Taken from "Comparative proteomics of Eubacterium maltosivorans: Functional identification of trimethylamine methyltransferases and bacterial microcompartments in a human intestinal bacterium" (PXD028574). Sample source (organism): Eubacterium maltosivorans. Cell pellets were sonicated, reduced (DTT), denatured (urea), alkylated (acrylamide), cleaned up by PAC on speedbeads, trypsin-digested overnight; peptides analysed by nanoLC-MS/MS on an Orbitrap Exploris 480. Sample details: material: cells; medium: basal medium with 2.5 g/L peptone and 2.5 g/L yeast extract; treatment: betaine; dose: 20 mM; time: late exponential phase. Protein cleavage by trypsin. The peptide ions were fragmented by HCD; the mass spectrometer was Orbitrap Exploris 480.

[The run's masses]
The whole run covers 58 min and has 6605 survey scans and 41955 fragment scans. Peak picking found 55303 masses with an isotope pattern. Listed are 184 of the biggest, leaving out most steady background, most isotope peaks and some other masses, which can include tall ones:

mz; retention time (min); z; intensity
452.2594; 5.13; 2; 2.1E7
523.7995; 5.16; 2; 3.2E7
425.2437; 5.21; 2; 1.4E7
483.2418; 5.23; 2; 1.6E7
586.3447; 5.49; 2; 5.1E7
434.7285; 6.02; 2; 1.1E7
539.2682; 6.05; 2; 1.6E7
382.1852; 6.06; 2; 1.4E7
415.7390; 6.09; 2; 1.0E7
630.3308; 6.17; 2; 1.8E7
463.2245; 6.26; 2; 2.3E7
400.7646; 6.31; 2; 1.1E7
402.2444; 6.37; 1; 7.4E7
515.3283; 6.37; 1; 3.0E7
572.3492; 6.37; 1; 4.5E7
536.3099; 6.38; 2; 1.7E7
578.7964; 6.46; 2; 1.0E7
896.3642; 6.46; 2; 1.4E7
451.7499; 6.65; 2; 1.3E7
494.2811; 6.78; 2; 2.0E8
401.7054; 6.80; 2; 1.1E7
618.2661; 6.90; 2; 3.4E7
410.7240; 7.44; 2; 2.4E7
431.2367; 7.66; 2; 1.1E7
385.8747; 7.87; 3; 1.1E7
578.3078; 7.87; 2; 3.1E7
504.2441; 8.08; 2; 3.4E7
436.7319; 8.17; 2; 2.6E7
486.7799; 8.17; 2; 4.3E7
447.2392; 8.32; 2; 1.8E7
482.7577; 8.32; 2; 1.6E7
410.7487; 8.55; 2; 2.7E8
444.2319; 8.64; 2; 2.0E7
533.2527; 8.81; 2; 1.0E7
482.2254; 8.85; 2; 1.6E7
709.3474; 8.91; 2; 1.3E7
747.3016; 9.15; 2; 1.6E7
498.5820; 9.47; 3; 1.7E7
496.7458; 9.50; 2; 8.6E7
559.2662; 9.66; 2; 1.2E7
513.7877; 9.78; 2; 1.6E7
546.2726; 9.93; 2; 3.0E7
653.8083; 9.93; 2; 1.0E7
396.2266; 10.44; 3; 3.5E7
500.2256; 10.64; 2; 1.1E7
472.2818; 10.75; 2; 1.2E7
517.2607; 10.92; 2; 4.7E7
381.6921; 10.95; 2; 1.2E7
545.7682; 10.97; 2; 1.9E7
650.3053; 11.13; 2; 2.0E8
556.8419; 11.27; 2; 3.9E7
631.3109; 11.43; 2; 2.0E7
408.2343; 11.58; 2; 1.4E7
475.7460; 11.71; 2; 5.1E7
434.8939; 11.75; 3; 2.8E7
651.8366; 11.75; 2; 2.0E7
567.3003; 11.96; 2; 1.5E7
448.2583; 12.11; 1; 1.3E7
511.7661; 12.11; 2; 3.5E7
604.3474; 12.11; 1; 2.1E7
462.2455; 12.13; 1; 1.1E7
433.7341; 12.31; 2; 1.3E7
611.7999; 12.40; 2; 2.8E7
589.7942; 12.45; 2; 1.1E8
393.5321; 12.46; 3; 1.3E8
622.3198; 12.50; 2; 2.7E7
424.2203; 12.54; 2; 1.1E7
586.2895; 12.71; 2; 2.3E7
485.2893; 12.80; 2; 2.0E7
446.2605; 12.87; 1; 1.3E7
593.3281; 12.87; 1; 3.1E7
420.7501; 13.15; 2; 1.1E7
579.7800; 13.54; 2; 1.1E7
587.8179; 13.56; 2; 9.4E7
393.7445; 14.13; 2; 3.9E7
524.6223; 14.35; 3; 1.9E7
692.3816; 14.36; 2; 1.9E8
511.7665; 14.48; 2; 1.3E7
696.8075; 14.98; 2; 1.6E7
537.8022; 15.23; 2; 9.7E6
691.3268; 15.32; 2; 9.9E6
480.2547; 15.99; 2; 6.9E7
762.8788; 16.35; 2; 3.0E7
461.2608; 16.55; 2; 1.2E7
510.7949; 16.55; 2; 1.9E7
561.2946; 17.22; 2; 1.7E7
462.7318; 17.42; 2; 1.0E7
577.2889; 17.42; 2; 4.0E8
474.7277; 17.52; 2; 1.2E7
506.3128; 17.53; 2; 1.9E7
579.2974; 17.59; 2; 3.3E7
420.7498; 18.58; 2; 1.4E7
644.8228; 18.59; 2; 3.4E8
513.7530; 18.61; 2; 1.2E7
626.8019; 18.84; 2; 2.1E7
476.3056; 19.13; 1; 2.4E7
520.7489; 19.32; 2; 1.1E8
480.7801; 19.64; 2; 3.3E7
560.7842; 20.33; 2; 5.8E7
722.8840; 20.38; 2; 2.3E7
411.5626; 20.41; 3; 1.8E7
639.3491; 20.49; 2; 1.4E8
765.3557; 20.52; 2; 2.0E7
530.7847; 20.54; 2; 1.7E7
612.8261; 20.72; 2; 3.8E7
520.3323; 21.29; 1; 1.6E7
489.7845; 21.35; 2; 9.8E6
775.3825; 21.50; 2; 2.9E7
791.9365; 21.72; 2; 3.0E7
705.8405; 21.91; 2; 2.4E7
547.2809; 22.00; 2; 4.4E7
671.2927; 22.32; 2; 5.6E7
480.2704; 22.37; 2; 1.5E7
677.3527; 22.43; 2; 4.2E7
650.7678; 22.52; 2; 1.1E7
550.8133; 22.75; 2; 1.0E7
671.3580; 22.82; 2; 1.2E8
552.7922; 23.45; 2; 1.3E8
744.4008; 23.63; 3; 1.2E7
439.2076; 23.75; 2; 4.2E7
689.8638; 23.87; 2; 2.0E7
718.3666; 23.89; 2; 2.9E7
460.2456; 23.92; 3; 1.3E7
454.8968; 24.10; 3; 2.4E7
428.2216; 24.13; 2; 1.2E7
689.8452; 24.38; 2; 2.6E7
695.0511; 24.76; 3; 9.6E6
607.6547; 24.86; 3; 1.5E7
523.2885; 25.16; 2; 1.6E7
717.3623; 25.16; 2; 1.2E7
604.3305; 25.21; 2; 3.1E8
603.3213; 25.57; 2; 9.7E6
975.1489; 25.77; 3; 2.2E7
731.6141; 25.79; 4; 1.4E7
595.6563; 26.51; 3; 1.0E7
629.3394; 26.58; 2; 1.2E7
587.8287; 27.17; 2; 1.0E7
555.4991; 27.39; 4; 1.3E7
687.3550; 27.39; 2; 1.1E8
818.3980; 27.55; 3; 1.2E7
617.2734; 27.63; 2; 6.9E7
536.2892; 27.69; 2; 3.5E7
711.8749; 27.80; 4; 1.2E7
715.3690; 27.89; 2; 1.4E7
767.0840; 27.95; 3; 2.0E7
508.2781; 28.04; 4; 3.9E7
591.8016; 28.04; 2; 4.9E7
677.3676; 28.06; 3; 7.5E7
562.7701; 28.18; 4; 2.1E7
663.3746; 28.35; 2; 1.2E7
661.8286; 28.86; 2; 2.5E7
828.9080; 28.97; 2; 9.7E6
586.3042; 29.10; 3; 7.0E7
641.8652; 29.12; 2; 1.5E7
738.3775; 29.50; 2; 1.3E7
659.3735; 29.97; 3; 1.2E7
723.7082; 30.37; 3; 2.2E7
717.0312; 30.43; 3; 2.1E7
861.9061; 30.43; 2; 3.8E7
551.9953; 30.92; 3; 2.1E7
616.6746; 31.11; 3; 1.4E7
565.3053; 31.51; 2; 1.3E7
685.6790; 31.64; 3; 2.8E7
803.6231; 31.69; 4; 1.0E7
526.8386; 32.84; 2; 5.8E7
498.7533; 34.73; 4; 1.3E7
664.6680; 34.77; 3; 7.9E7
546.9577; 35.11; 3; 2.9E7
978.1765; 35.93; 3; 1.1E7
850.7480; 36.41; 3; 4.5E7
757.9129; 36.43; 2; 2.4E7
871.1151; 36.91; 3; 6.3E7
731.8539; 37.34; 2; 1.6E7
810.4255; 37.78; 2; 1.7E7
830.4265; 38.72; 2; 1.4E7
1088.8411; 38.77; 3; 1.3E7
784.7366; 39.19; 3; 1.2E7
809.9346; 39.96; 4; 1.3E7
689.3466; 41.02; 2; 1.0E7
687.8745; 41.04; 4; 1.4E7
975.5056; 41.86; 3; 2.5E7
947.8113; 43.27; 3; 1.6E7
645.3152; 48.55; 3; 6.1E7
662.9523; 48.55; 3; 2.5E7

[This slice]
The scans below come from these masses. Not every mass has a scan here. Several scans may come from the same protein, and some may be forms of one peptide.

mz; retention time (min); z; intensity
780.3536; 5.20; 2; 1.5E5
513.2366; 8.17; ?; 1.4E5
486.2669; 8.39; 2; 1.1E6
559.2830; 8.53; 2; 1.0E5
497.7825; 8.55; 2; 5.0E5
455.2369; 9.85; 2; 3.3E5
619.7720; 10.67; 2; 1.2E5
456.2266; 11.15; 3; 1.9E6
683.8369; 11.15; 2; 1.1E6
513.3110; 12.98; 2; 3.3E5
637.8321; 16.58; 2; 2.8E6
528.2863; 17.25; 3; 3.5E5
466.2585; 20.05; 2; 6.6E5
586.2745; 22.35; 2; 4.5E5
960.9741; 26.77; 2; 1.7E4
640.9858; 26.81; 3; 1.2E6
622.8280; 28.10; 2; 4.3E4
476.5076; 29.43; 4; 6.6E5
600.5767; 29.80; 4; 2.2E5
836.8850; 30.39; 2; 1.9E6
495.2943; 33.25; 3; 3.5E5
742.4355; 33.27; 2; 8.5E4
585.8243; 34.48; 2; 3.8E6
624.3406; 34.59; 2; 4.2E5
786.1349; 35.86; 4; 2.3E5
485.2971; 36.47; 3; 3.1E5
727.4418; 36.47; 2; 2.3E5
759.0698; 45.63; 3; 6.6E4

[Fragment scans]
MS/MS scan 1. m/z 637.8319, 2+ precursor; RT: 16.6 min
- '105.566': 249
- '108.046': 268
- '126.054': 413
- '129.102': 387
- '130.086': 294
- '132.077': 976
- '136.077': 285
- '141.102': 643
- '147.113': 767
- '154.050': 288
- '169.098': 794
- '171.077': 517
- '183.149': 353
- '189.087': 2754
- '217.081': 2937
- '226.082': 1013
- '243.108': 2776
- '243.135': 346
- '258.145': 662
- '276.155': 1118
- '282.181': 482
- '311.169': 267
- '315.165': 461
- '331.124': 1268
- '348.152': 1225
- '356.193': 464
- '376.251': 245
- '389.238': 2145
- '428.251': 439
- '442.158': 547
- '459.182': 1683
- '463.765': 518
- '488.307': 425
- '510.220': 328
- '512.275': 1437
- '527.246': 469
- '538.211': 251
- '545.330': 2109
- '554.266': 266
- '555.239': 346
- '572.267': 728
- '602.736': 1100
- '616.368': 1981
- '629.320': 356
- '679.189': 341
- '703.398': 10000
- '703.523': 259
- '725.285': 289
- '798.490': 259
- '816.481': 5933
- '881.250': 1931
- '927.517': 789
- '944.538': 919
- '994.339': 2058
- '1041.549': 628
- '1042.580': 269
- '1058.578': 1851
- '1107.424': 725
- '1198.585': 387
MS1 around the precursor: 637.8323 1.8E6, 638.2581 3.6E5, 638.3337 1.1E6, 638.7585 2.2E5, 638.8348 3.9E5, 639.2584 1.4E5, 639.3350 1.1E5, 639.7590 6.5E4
Match: SENQLSAGVLEK
ID confidence: 0.99
Protein: Uroporphyrinogen decarboxylase (CPZ25_002775, A0A4P9C6Q8)
Peak labels: 129.102: y1-H2O, 130.086: y1-NH3, 147.113: y1, 189.087: a2, 217.081: b2, 243.108: internal-NQ, 243.135: internal-LE, 258.145: y2-H2O, 276.155: y2, 315.165: internal-SAGV, 331.124: b3, 356.193: internal-NQL, 389.238: y3, 442.158: b4-NH3, 459.182: b4, 463.765: y9-H2O++, 488.307: y4, 545.330: y5, 555.239: b5-NH3, 572.267: b5, 616.368: y6, 629.320: prec-NH3++, 703.398: y7, 816.481: y8, 927.517: y9-NH3, 944.538: y9, 1041.549: y10-NH3, 1058.578: y10

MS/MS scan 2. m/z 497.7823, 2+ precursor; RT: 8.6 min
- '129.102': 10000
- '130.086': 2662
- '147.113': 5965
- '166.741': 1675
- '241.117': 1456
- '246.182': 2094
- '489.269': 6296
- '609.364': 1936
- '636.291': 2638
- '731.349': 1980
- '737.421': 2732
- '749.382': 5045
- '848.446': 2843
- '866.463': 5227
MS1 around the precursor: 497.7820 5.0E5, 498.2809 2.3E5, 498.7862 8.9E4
Match: KEQYSLVK
ID confidence: 0.99
Protein: Uroporphyrinogen decarboxylase (CPZ25_002775, A0A4P9C6Q8)
Peak labels: 129.102: y1-H2O, 130.086: y1-NH3, 147.113: y1, 241.117: b2-NH3, 246.182: y2, 489.269: prec-NH3++, 609.364: y5, 636.291: b5, 737.421: y6, 749.382: b6, 848.446: b7, 866.463: y7

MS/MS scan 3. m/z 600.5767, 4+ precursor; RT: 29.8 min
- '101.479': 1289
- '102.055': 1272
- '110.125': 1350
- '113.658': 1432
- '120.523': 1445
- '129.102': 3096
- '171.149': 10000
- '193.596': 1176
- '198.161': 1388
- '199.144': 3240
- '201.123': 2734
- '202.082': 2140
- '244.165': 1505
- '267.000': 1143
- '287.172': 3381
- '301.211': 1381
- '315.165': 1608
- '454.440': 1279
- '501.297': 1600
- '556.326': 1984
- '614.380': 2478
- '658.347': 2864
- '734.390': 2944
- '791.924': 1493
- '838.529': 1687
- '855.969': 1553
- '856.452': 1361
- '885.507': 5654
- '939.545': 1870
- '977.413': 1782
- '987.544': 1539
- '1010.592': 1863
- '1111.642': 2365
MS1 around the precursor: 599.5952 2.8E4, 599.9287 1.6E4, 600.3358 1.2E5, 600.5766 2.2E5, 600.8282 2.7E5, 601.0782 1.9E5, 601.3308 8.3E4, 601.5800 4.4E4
Match: VVDIDFKDGEGITATAIHIEKK
ID confidence: 0.90
Protein: Oleate hydratase (CPZ25_004205, A0A4V1GLQ0)
Peak labels: 102.055: imm E, 129.102: y1-H2O, 171.149: a2, 199.144: b2, 556.326: y10++, 658.347: y18+++, 734.390: y20+++, 791.924: y15++, 855.969: y16++, 1010.592: y9, 1111.642: y10

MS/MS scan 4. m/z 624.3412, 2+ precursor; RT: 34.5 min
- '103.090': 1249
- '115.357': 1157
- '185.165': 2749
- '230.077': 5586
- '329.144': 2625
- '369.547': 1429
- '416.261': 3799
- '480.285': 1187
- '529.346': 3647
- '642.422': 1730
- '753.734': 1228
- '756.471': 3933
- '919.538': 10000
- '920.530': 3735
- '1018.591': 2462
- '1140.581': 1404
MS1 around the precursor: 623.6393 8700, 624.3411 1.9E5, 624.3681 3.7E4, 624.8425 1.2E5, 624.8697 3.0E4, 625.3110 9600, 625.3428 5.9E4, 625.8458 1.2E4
Match: NDVYNLLGIRA
ID confidence: 0.99
Protein: GTP cyclohydrolase 1 (folE, A0A4P9C6U5)
Peak labels: 230.077: b2, 329.144: b3, 416.261: y4, 529.346: y5, 642.422: y6, 756.471: y7, 919.538: y8, 1018.591: y9

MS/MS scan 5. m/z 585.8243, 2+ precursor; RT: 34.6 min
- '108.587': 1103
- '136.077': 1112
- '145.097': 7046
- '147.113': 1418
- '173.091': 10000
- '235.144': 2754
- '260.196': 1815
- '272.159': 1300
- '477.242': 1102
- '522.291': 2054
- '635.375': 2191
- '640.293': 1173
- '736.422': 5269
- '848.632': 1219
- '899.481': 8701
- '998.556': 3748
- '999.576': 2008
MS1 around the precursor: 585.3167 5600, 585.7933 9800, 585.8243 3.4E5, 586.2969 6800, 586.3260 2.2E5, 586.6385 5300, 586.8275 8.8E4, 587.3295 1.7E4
Match: TAVYTLFDIK
ID confidence: 0.99
Protein: Oleate hydratase (CPZ25_004205, A0A4V1GLQ0)
Peak labels: 136.077: imm Y, 145.097: a2, 147.113: y1, 173.091: b2, 260.196: y2, 272.159: b3, 522.291: y4, 635.375: y5, 736.422: y6, 899.481: y7, 998.556: y8

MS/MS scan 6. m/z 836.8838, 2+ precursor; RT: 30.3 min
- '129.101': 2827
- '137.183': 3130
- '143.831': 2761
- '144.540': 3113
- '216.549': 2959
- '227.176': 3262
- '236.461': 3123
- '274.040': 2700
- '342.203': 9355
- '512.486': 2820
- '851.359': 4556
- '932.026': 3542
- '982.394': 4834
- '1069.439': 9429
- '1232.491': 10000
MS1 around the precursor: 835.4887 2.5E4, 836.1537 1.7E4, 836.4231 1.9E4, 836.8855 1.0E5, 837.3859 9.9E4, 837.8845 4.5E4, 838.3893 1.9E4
Match: ILDVYSMGFNNEDR
ID confidence: 0.90
Protein: Oleate hydratase (CPZ25_004205, A0A4V1GLQ0)
Peak labels: 227.176: b2, 342.203: b3, 851.359: y7, 982.394: y8, 1069.439: y9, 1232.491: y10

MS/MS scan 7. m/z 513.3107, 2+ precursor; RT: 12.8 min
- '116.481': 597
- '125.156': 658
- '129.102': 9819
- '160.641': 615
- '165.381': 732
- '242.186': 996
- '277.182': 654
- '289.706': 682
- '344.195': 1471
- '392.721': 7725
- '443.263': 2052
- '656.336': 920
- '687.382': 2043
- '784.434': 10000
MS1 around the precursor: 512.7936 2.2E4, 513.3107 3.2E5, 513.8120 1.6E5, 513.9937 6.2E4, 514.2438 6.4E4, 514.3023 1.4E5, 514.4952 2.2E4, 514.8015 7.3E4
Match: LKPPFPAQK
ID confidence: 0.90
Protein: NADH-quinone oxidoreductase subunit NuoF (CPZ25_006595, A0A4P9C6A1)
Peak labels: 129.102: y1-H2O, 242.186: b2, 344.195: y6++, 392.721: y7++, 443.263: y4, 687.382: y6, 784.434: y7

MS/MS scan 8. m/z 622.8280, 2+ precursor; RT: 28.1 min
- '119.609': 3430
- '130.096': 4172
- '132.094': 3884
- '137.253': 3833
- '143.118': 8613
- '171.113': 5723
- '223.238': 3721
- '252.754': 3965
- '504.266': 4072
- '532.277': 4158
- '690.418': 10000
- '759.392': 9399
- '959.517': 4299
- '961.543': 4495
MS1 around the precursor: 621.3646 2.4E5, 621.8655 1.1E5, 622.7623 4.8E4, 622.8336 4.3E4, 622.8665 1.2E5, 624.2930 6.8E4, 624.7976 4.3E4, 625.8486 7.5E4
Match: GLDSLNLELDR
ID confidence: 0.90
Protein: Dihydrolipoyl dehydrogenase (lpdA, A0A4P9C7H3)
Peak labels: 143.118: a2, 171.113: b2, 532.277: y4, 759.392: y6, 959.517: y8

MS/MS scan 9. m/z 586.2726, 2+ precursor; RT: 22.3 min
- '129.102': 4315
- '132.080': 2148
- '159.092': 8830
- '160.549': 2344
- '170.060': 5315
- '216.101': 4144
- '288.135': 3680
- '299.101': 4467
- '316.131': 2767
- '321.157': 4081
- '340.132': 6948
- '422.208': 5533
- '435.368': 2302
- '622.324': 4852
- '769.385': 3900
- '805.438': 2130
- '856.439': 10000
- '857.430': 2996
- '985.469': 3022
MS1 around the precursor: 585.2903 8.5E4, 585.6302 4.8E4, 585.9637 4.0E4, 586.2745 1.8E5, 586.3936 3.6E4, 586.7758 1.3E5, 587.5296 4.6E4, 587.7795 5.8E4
Match: WESFTVTC[+71.0371]K
ID confidence: 0.40
Protein: Oleate hydratase (CPZ25_004205, A0A4V1GLQ0), if the peptide is right
Peak labels: 129.102: y1-H2O, 159.092: imm W, 288.135: a2, 316.131: b2, 321.157: y2, 422.208: y3, 622.324: y5, 769.385: y6, 856.439: y7, 985.469: y8

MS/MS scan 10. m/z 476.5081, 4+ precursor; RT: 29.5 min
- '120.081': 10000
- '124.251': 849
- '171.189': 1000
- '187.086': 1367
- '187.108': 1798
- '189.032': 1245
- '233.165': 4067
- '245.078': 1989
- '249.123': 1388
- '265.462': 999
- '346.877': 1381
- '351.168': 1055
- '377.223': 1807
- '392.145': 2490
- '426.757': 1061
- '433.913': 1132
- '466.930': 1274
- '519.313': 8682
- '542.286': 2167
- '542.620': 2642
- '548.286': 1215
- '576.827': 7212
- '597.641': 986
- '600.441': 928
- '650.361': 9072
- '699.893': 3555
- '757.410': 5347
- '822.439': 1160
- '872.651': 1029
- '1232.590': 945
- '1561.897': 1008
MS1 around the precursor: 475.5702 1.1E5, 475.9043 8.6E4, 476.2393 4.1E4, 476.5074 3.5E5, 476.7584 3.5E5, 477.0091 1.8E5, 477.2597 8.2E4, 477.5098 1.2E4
Match: LFEDVFDGKVPERVPR
ID confidence: 0.99
Protein: Uroporphyrinogen decarboxylase (CPZ25_002775, A0A4P9C6Q8)
Peak labels: 120.081: imm F, 233.165: a2, 245.078: internal-ED, 377.223: y6++, 392.145: internal-FED, 426.757: y7++, 433.913: y11+++, 466.930: y12+++, 519.313: y9++, 548.286: y14+++, 576.827: y10++, 650.361: y11++, 699.893: y12++, 757.410: y13++

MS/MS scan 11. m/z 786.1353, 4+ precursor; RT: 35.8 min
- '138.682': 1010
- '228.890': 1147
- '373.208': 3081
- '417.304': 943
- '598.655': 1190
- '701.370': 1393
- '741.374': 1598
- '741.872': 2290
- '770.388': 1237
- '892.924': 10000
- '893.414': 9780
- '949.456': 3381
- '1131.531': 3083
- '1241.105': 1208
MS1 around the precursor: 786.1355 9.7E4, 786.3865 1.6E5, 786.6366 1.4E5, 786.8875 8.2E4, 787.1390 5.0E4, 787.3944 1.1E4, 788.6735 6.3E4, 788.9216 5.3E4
Match: DANFKGENIHILEGMDILGGSNDGIGTPEK
ID confidence: 0.60
Protein: Oleate hydratase (CPZ25_004205, A0A4V1GLQ0), if the peptide is right
Peak labels: 373.208: y3, 701.370: y7, 741.374: b13++, 741.872: b13++ M+1, 892.924: b16++, 949.456: b17++, 1131.531: y12

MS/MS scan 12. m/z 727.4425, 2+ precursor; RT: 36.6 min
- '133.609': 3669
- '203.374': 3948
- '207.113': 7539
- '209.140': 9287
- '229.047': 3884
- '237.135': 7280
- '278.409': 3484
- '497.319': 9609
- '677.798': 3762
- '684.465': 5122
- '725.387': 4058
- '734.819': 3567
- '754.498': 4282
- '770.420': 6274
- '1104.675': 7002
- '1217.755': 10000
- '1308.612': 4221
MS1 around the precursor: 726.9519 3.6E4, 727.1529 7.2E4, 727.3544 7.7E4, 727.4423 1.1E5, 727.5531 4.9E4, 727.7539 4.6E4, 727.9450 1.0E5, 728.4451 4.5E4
Match: HVISGLYPLTLLK
ID confidence: 0.90
Protein: Uroporphyrinogen decarboxylase (CPZ25_002775, A0A4P9C6Q8)
Peak labels: 209.140: a2, 237.135: b2, 684.465: y6, 770.420: b7, 1104.675: y10, 1217.755: y11

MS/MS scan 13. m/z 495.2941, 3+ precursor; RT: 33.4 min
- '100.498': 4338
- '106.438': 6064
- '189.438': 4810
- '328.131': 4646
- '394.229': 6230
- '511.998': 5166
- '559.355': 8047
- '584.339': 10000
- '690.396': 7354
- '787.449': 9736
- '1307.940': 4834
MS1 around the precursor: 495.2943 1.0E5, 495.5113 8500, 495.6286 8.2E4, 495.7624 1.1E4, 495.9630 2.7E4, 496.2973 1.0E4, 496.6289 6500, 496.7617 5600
Match: KGGLVEIPMGLTLR
ID confidence: 0.90
Protein: NADH-quinone oxidoreductase subunit NuoF (CPZ25_006595, A0A4P9C6A1)
Peak labels: 394.229: y7++, 559.355: y5, 584.339: b6, 690.396: y6, 787.449: y7

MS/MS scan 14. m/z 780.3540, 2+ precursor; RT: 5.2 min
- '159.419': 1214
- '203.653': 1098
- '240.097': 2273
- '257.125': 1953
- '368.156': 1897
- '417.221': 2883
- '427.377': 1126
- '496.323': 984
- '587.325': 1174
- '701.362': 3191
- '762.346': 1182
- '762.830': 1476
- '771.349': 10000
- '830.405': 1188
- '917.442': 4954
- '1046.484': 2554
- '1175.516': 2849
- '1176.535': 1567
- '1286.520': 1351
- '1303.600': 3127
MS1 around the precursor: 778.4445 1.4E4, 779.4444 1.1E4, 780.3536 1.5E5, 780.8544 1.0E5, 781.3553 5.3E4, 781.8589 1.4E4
Match: QQQEESENAVQNR
ID confidence: 0.99
Protein: Oleate hydratase (CPZ25_004205, A0A4V1GLQ0)
Peak labels: 240.097: b2-NH3, 257.125: b2, 368.156: b3-NH3, 417.221: y3, 587.325: y5, 701.362: y6, 771.349: prec-H2O++, 830.405: y7, 917.442: y8, 1046.484: y9, 1175.516: y10, 1303.600: y11

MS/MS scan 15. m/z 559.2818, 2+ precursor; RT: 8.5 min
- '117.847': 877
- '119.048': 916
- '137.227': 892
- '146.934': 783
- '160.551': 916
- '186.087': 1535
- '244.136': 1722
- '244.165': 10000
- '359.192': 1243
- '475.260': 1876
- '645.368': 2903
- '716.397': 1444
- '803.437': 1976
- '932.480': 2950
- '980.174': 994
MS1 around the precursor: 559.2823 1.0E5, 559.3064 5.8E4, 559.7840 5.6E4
Match: GQESAGISVNR
ID confidence: 0.99
Protein: Amidophosphoribosyltransferase (purF, A0A4P9C7A3)
Peak labels: 186.087: b2, 475.260: y4, 645.368: y6, 803.437: y8, 932.480: y9

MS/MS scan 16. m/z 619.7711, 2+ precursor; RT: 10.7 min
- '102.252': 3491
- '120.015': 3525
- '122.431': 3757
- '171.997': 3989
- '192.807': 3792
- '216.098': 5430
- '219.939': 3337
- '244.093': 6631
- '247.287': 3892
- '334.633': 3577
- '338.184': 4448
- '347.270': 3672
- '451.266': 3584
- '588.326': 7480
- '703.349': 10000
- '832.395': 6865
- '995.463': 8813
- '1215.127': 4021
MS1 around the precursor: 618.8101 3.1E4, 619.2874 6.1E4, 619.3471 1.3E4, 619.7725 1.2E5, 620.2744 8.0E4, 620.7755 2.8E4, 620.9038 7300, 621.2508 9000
Match: NEYEDHIYR
ID confidence: 0.90
Protein: NADH-quinone oxidoreductase subunit NuoF (CPZ25_006595, A0A4P9C6A1)
Peak labels: 216.098: a2, 244.093: b2, 338.184: y2, 451.266: y3, 588.326: y4, 703.349: y5, 832.395: y6, 995.463: y7

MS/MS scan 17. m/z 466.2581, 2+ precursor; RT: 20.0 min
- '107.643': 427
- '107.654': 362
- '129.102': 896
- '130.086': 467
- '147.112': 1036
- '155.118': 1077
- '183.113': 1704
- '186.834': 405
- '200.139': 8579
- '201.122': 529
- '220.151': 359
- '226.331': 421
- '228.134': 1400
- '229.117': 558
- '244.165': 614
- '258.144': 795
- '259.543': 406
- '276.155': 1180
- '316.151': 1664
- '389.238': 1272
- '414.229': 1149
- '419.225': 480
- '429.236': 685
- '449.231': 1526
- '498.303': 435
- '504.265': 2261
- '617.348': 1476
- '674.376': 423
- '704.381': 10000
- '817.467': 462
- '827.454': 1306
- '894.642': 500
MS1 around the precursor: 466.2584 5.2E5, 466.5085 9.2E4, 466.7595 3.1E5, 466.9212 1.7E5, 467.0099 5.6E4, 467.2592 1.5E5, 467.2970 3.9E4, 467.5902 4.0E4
Match: NLSIDLEK
ID confidence: 0.99
Protein: NADH-quinone oxidoreductase subunit NuoF (CPZ25_006595, A0A4P9C6A1)
Peak labels: 129.102: y1-H2O, 130.086: y1-NH3, 147.112: y1, 183.113: internal-LS-H2O, 200.139: a2, 201.122: internal-LS, 228.134: b2, 229.117: internal-ID, 258.144: y2-H2O, 276.155: y2, 316.151: internal-SID, 389.238: y3, 429.236: internal-LSID, 504.265: y4, 617.348: y5, 704.381: y6, 817.467: y7

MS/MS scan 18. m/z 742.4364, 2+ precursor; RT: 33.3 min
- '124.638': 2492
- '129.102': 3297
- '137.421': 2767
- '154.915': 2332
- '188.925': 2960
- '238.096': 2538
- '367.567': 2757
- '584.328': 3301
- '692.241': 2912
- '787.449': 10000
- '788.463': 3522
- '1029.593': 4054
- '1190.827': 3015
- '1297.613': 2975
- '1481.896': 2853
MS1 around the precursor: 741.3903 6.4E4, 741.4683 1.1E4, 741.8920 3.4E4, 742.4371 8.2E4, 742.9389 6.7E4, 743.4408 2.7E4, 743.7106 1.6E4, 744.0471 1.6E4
Match: KGGLVEIPMGLTLR
ID confidence: 0.60
Protein: NADH-quinone oxidoreductase subunit NuoF (CPZ25_006595, A0A4P9C6A1), if the peptide is right
Peak labels: 787.449: y7, 1029.593: y9

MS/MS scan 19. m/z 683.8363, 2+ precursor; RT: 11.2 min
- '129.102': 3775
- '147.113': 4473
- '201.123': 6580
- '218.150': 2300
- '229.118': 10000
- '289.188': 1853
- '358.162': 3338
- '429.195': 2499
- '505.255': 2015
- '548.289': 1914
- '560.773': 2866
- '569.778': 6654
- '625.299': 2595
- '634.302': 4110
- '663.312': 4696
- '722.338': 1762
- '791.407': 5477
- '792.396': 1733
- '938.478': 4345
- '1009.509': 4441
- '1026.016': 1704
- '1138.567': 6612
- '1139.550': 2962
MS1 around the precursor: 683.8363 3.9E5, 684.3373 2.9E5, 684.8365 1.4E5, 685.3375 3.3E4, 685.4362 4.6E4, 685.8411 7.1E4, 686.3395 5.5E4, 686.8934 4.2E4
Match: VEEAFKDQMAAK
ID confidence: 0.99
Protein: NADH-quinone oxidoreductase subunit NuoF (CPZ25_006595, A0A4P9C6A1)
Peak labels: 129.102: y1-H2O, 147.113: y1, 201.123: a2, 218.150: y2, 229.118: b2, 289.188: y3, 358.162: b3, 429.195: b4, 505.255: y9++, 548.289: y5, 560.773: y10-H2O++, 569.778: y10++, 625.299: y11-H2O++, 634.302: y11++, 663.312: y6, 791.407: y7, 938.478: y8, 1009.509: y9, 1138.567: y10

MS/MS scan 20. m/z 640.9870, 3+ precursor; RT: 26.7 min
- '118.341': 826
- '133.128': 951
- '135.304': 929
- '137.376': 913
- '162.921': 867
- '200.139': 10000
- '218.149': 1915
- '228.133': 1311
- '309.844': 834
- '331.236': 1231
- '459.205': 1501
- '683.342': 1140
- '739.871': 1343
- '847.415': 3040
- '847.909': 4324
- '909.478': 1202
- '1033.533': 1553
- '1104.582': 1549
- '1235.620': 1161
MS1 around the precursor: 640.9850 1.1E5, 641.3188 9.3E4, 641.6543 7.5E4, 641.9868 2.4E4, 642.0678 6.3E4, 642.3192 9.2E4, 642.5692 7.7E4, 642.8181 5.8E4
Match: NITDLEMAAQDKEMIAK
ID confidence: 0.90
Protein: NADH-quinone oxidoreductase subunit NuoF (CPZ25_006595, A0A4P9C6A1)
Peak labels: 200.139: a2, 218.149: y2, 228.133: b2, 331.236: y3, 847.415: y15++, 847.909: y15++ M+1, 1033.533: y9, 1104.582: y10, 1235.620: y11

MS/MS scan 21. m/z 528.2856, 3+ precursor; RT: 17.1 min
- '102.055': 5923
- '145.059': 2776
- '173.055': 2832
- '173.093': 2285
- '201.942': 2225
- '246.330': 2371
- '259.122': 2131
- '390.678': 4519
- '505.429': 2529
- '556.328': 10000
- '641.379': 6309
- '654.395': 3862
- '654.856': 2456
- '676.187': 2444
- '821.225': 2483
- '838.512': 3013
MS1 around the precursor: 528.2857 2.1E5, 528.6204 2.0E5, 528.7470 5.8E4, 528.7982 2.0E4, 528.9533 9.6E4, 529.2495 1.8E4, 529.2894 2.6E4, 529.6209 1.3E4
Match: DGEGITATAIHIEKK
ID confidence: 0.90
Protein: Oleate hydratase (CPZ25_004205, A0A4V1GLQ0)
Peak labels: 102.055: imm E, 145.059: a2, 173.055: b2, 173.093: internal-TA, 556.328: y10++, 641.379: y12++, 654.395: y5, 838.512: y7

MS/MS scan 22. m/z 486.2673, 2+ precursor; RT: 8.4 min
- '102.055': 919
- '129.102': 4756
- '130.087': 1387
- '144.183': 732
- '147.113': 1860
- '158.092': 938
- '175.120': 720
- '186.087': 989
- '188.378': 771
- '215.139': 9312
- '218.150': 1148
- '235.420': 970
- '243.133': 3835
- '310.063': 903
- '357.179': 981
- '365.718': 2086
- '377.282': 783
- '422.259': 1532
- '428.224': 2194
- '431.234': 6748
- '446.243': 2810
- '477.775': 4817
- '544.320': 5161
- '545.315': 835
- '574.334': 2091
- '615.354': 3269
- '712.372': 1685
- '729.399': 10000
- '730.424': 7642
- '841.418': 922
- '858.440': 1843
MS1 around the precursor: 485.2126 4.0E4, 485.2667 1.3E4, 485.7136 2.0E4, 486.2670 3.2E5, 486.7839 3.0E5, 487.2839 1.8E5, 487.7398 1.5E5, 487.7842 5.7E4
Match: LENAIGQAR
ID confidence: 0.99
Protein: NADH-quinone oxidoreductase subunit NuoF (CPZ25_006595, A0A4P9C6A1)
Peak labels: 102.055: imm E, 158.092: y1-NH3, 175.120: y1, 186.087: internal-NA, 215.139: a2, 243.133: b2, 357.179: b3, 431.234: y4, 544.320: y5, 615.354: y6, 712.372: y7-NH3, 729.399: y7, 841.418: y8-NH3, 858.440: y8

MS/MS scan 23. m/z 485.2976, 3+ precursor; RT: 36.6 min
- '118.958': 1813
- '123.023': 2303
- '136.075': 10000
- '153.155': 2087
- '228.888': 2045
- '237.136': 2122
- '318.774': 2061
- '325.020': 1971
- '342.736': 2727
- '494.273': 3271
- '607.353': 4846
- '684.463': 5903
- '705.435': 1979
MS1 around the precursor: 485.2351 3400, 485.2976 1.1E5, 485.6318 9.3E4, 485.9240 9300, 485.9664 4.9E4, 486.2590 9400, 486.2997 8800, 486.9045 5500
Match: HVISGLYPLTLLK
ID confidence: 0.90
Protein: Uroporphyrinogen decarboxylase (CPZ25_002775, A0A4P9C6Q8)
Peak labels: 136.075: imm Y, 237.136: b2, 342.736: y6++, 494.273: b5, 607.353: b6, 684.463: y6

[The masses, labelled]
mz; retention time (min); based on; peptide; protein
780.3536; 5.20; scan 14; QQQEESENAVQNR; Oleate hydratase (A0A4V1GLQ0)
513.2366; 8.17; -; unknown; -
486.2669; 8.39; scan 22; LENAIGQAR; NADH-quinone oxidoreductase subunit NuoF (A0A4P9C6A1)
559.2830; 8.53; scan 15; GQESAGISVNR; purF
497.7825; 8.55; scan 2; KEQYSLVK; Uroporphyrinogen decarboxylase (A0A4P9C6Q8)
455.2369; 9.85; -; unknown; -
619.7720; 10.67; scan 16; NEYEDHIYR; NADH-quinone oxidoreductase subunit NuoF (A0A4P9C6A1)
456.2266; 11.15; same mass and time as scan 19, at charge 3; VEEAFKDQMAAK; NADH-quinone oxidoreductase subunit NuoF (A0A4P9C6A1)
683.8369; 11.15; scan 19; VEEAFKDQMAAK; NADH-quinone oxidoreductase subunit NuoF (A0A4P9C6A1)
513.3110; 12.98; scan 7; LKPPFPAQK; NADH-quinone oxidoreductase subunit NuoF (A0A4P9C6A1)
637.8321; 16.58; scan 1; SENQLSAGVLEK; Uroporphyrinogen decarboxylase (A0A4P9C6Q8)
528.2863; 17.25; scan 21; DGEGITATAIHIEKK; Oleate hydratase (A0A4V1GLQ0)
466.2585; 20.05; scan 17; NLSIDLEK; NADH-quinone oxidoreductase subunit NuoF (A0A4P9C6A1)
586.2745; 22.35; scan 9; WESFTVTC[+71.0371]K (only a guess); Oleate hydratase (A0A4V1GLQ0), if the peptide is right
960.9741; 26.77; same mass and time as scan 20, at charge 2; NITDLEMAAQDKEMIAK; NADH-quinone oxidoreductase subunit NuoF (A0A4P9C6A1)
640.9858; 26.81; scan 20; NITDLEMAAQDKEMIAK; NADH-quinone oxidoreductase subunit NuoF (A0A4P9C6A1)
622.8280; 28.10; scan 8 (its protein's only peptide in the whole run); GLDSLNLELDR; lpdA (rests on one peptide)
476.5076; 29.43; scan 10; LFEDVFDGKVPERVPR; Uroporphyrinogen decarboxylase (A0A4P9C6Q8)
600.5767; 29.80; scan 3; VVDIDFKDGEGITATAIHIEKK; Oleate hydratase (A0A4V1GLQ0)
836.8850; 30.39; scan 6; ILDVYSMGFNNEDR; Oleate hydratase (A0A4V1GLQ0)
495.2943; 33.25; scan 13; KGGLVEIPMGLTLR; NADH-quinone oxidoreductase subunit NuoF (A0A4P9C6A1)
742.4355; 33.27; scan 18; KGGLVEIPMGLTLR (uncertain); NADH-quinone oxidoreductase subunit NuoF (A0A4P9C6A1), if the peptide is right
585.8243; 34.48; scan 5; TAVYTLFDIK; Oleate hydratase (A0A4V1GLQ0)
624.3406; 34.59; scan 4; NDVYNLLGIRA; folE
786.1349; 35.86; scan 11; DANFKGENIHILEGMDILGGSNDGIGTPEK (uncertain); Oleate hydratase (A0A4V1GLQ0), if the peptide is right
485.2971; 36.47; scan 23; HVISGLYPLTLLK; Uroporphyrinogen decarboxylase (A0A4P9C6Q8)
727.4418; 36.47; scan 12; HVISGLYPLTLLK; Uroporphyrinogen decarboxylase (A0A4P9C6Q8)
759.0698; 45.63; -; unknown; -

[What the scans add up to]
- Scans 1, 2, 10, 12 and 23: 4 peptides of Uroporphyrinogen decarboxylase (CPZ25_002775, A0A4P9C6Q8). These scans cover residues 2-13, 16-31, 50-57 and 318-330 of its 386 residues.
- Scans 3, 5, 6, 14 and 21: 5 peptides of Oleate hydratase (CPZ25_004205, A0A4V1GLQ0). These scans cover residues 36-48, 164-177, 282-303 and 541-550 of its 575 residues. Scans 9 and 11 may belong here too.
- Scans 7, 13, 16, 17, 19, 20 and 22: 7 peptides of NADH-quinone oxidoreductase subunit NuoF (CPZ25_006595, A0A4P9C6A1). These scans cover residues 22-41, 87-103, 236-244, 292-300, 351-364 and 509-517 of its 586 residues. Scan 18 may belong here too.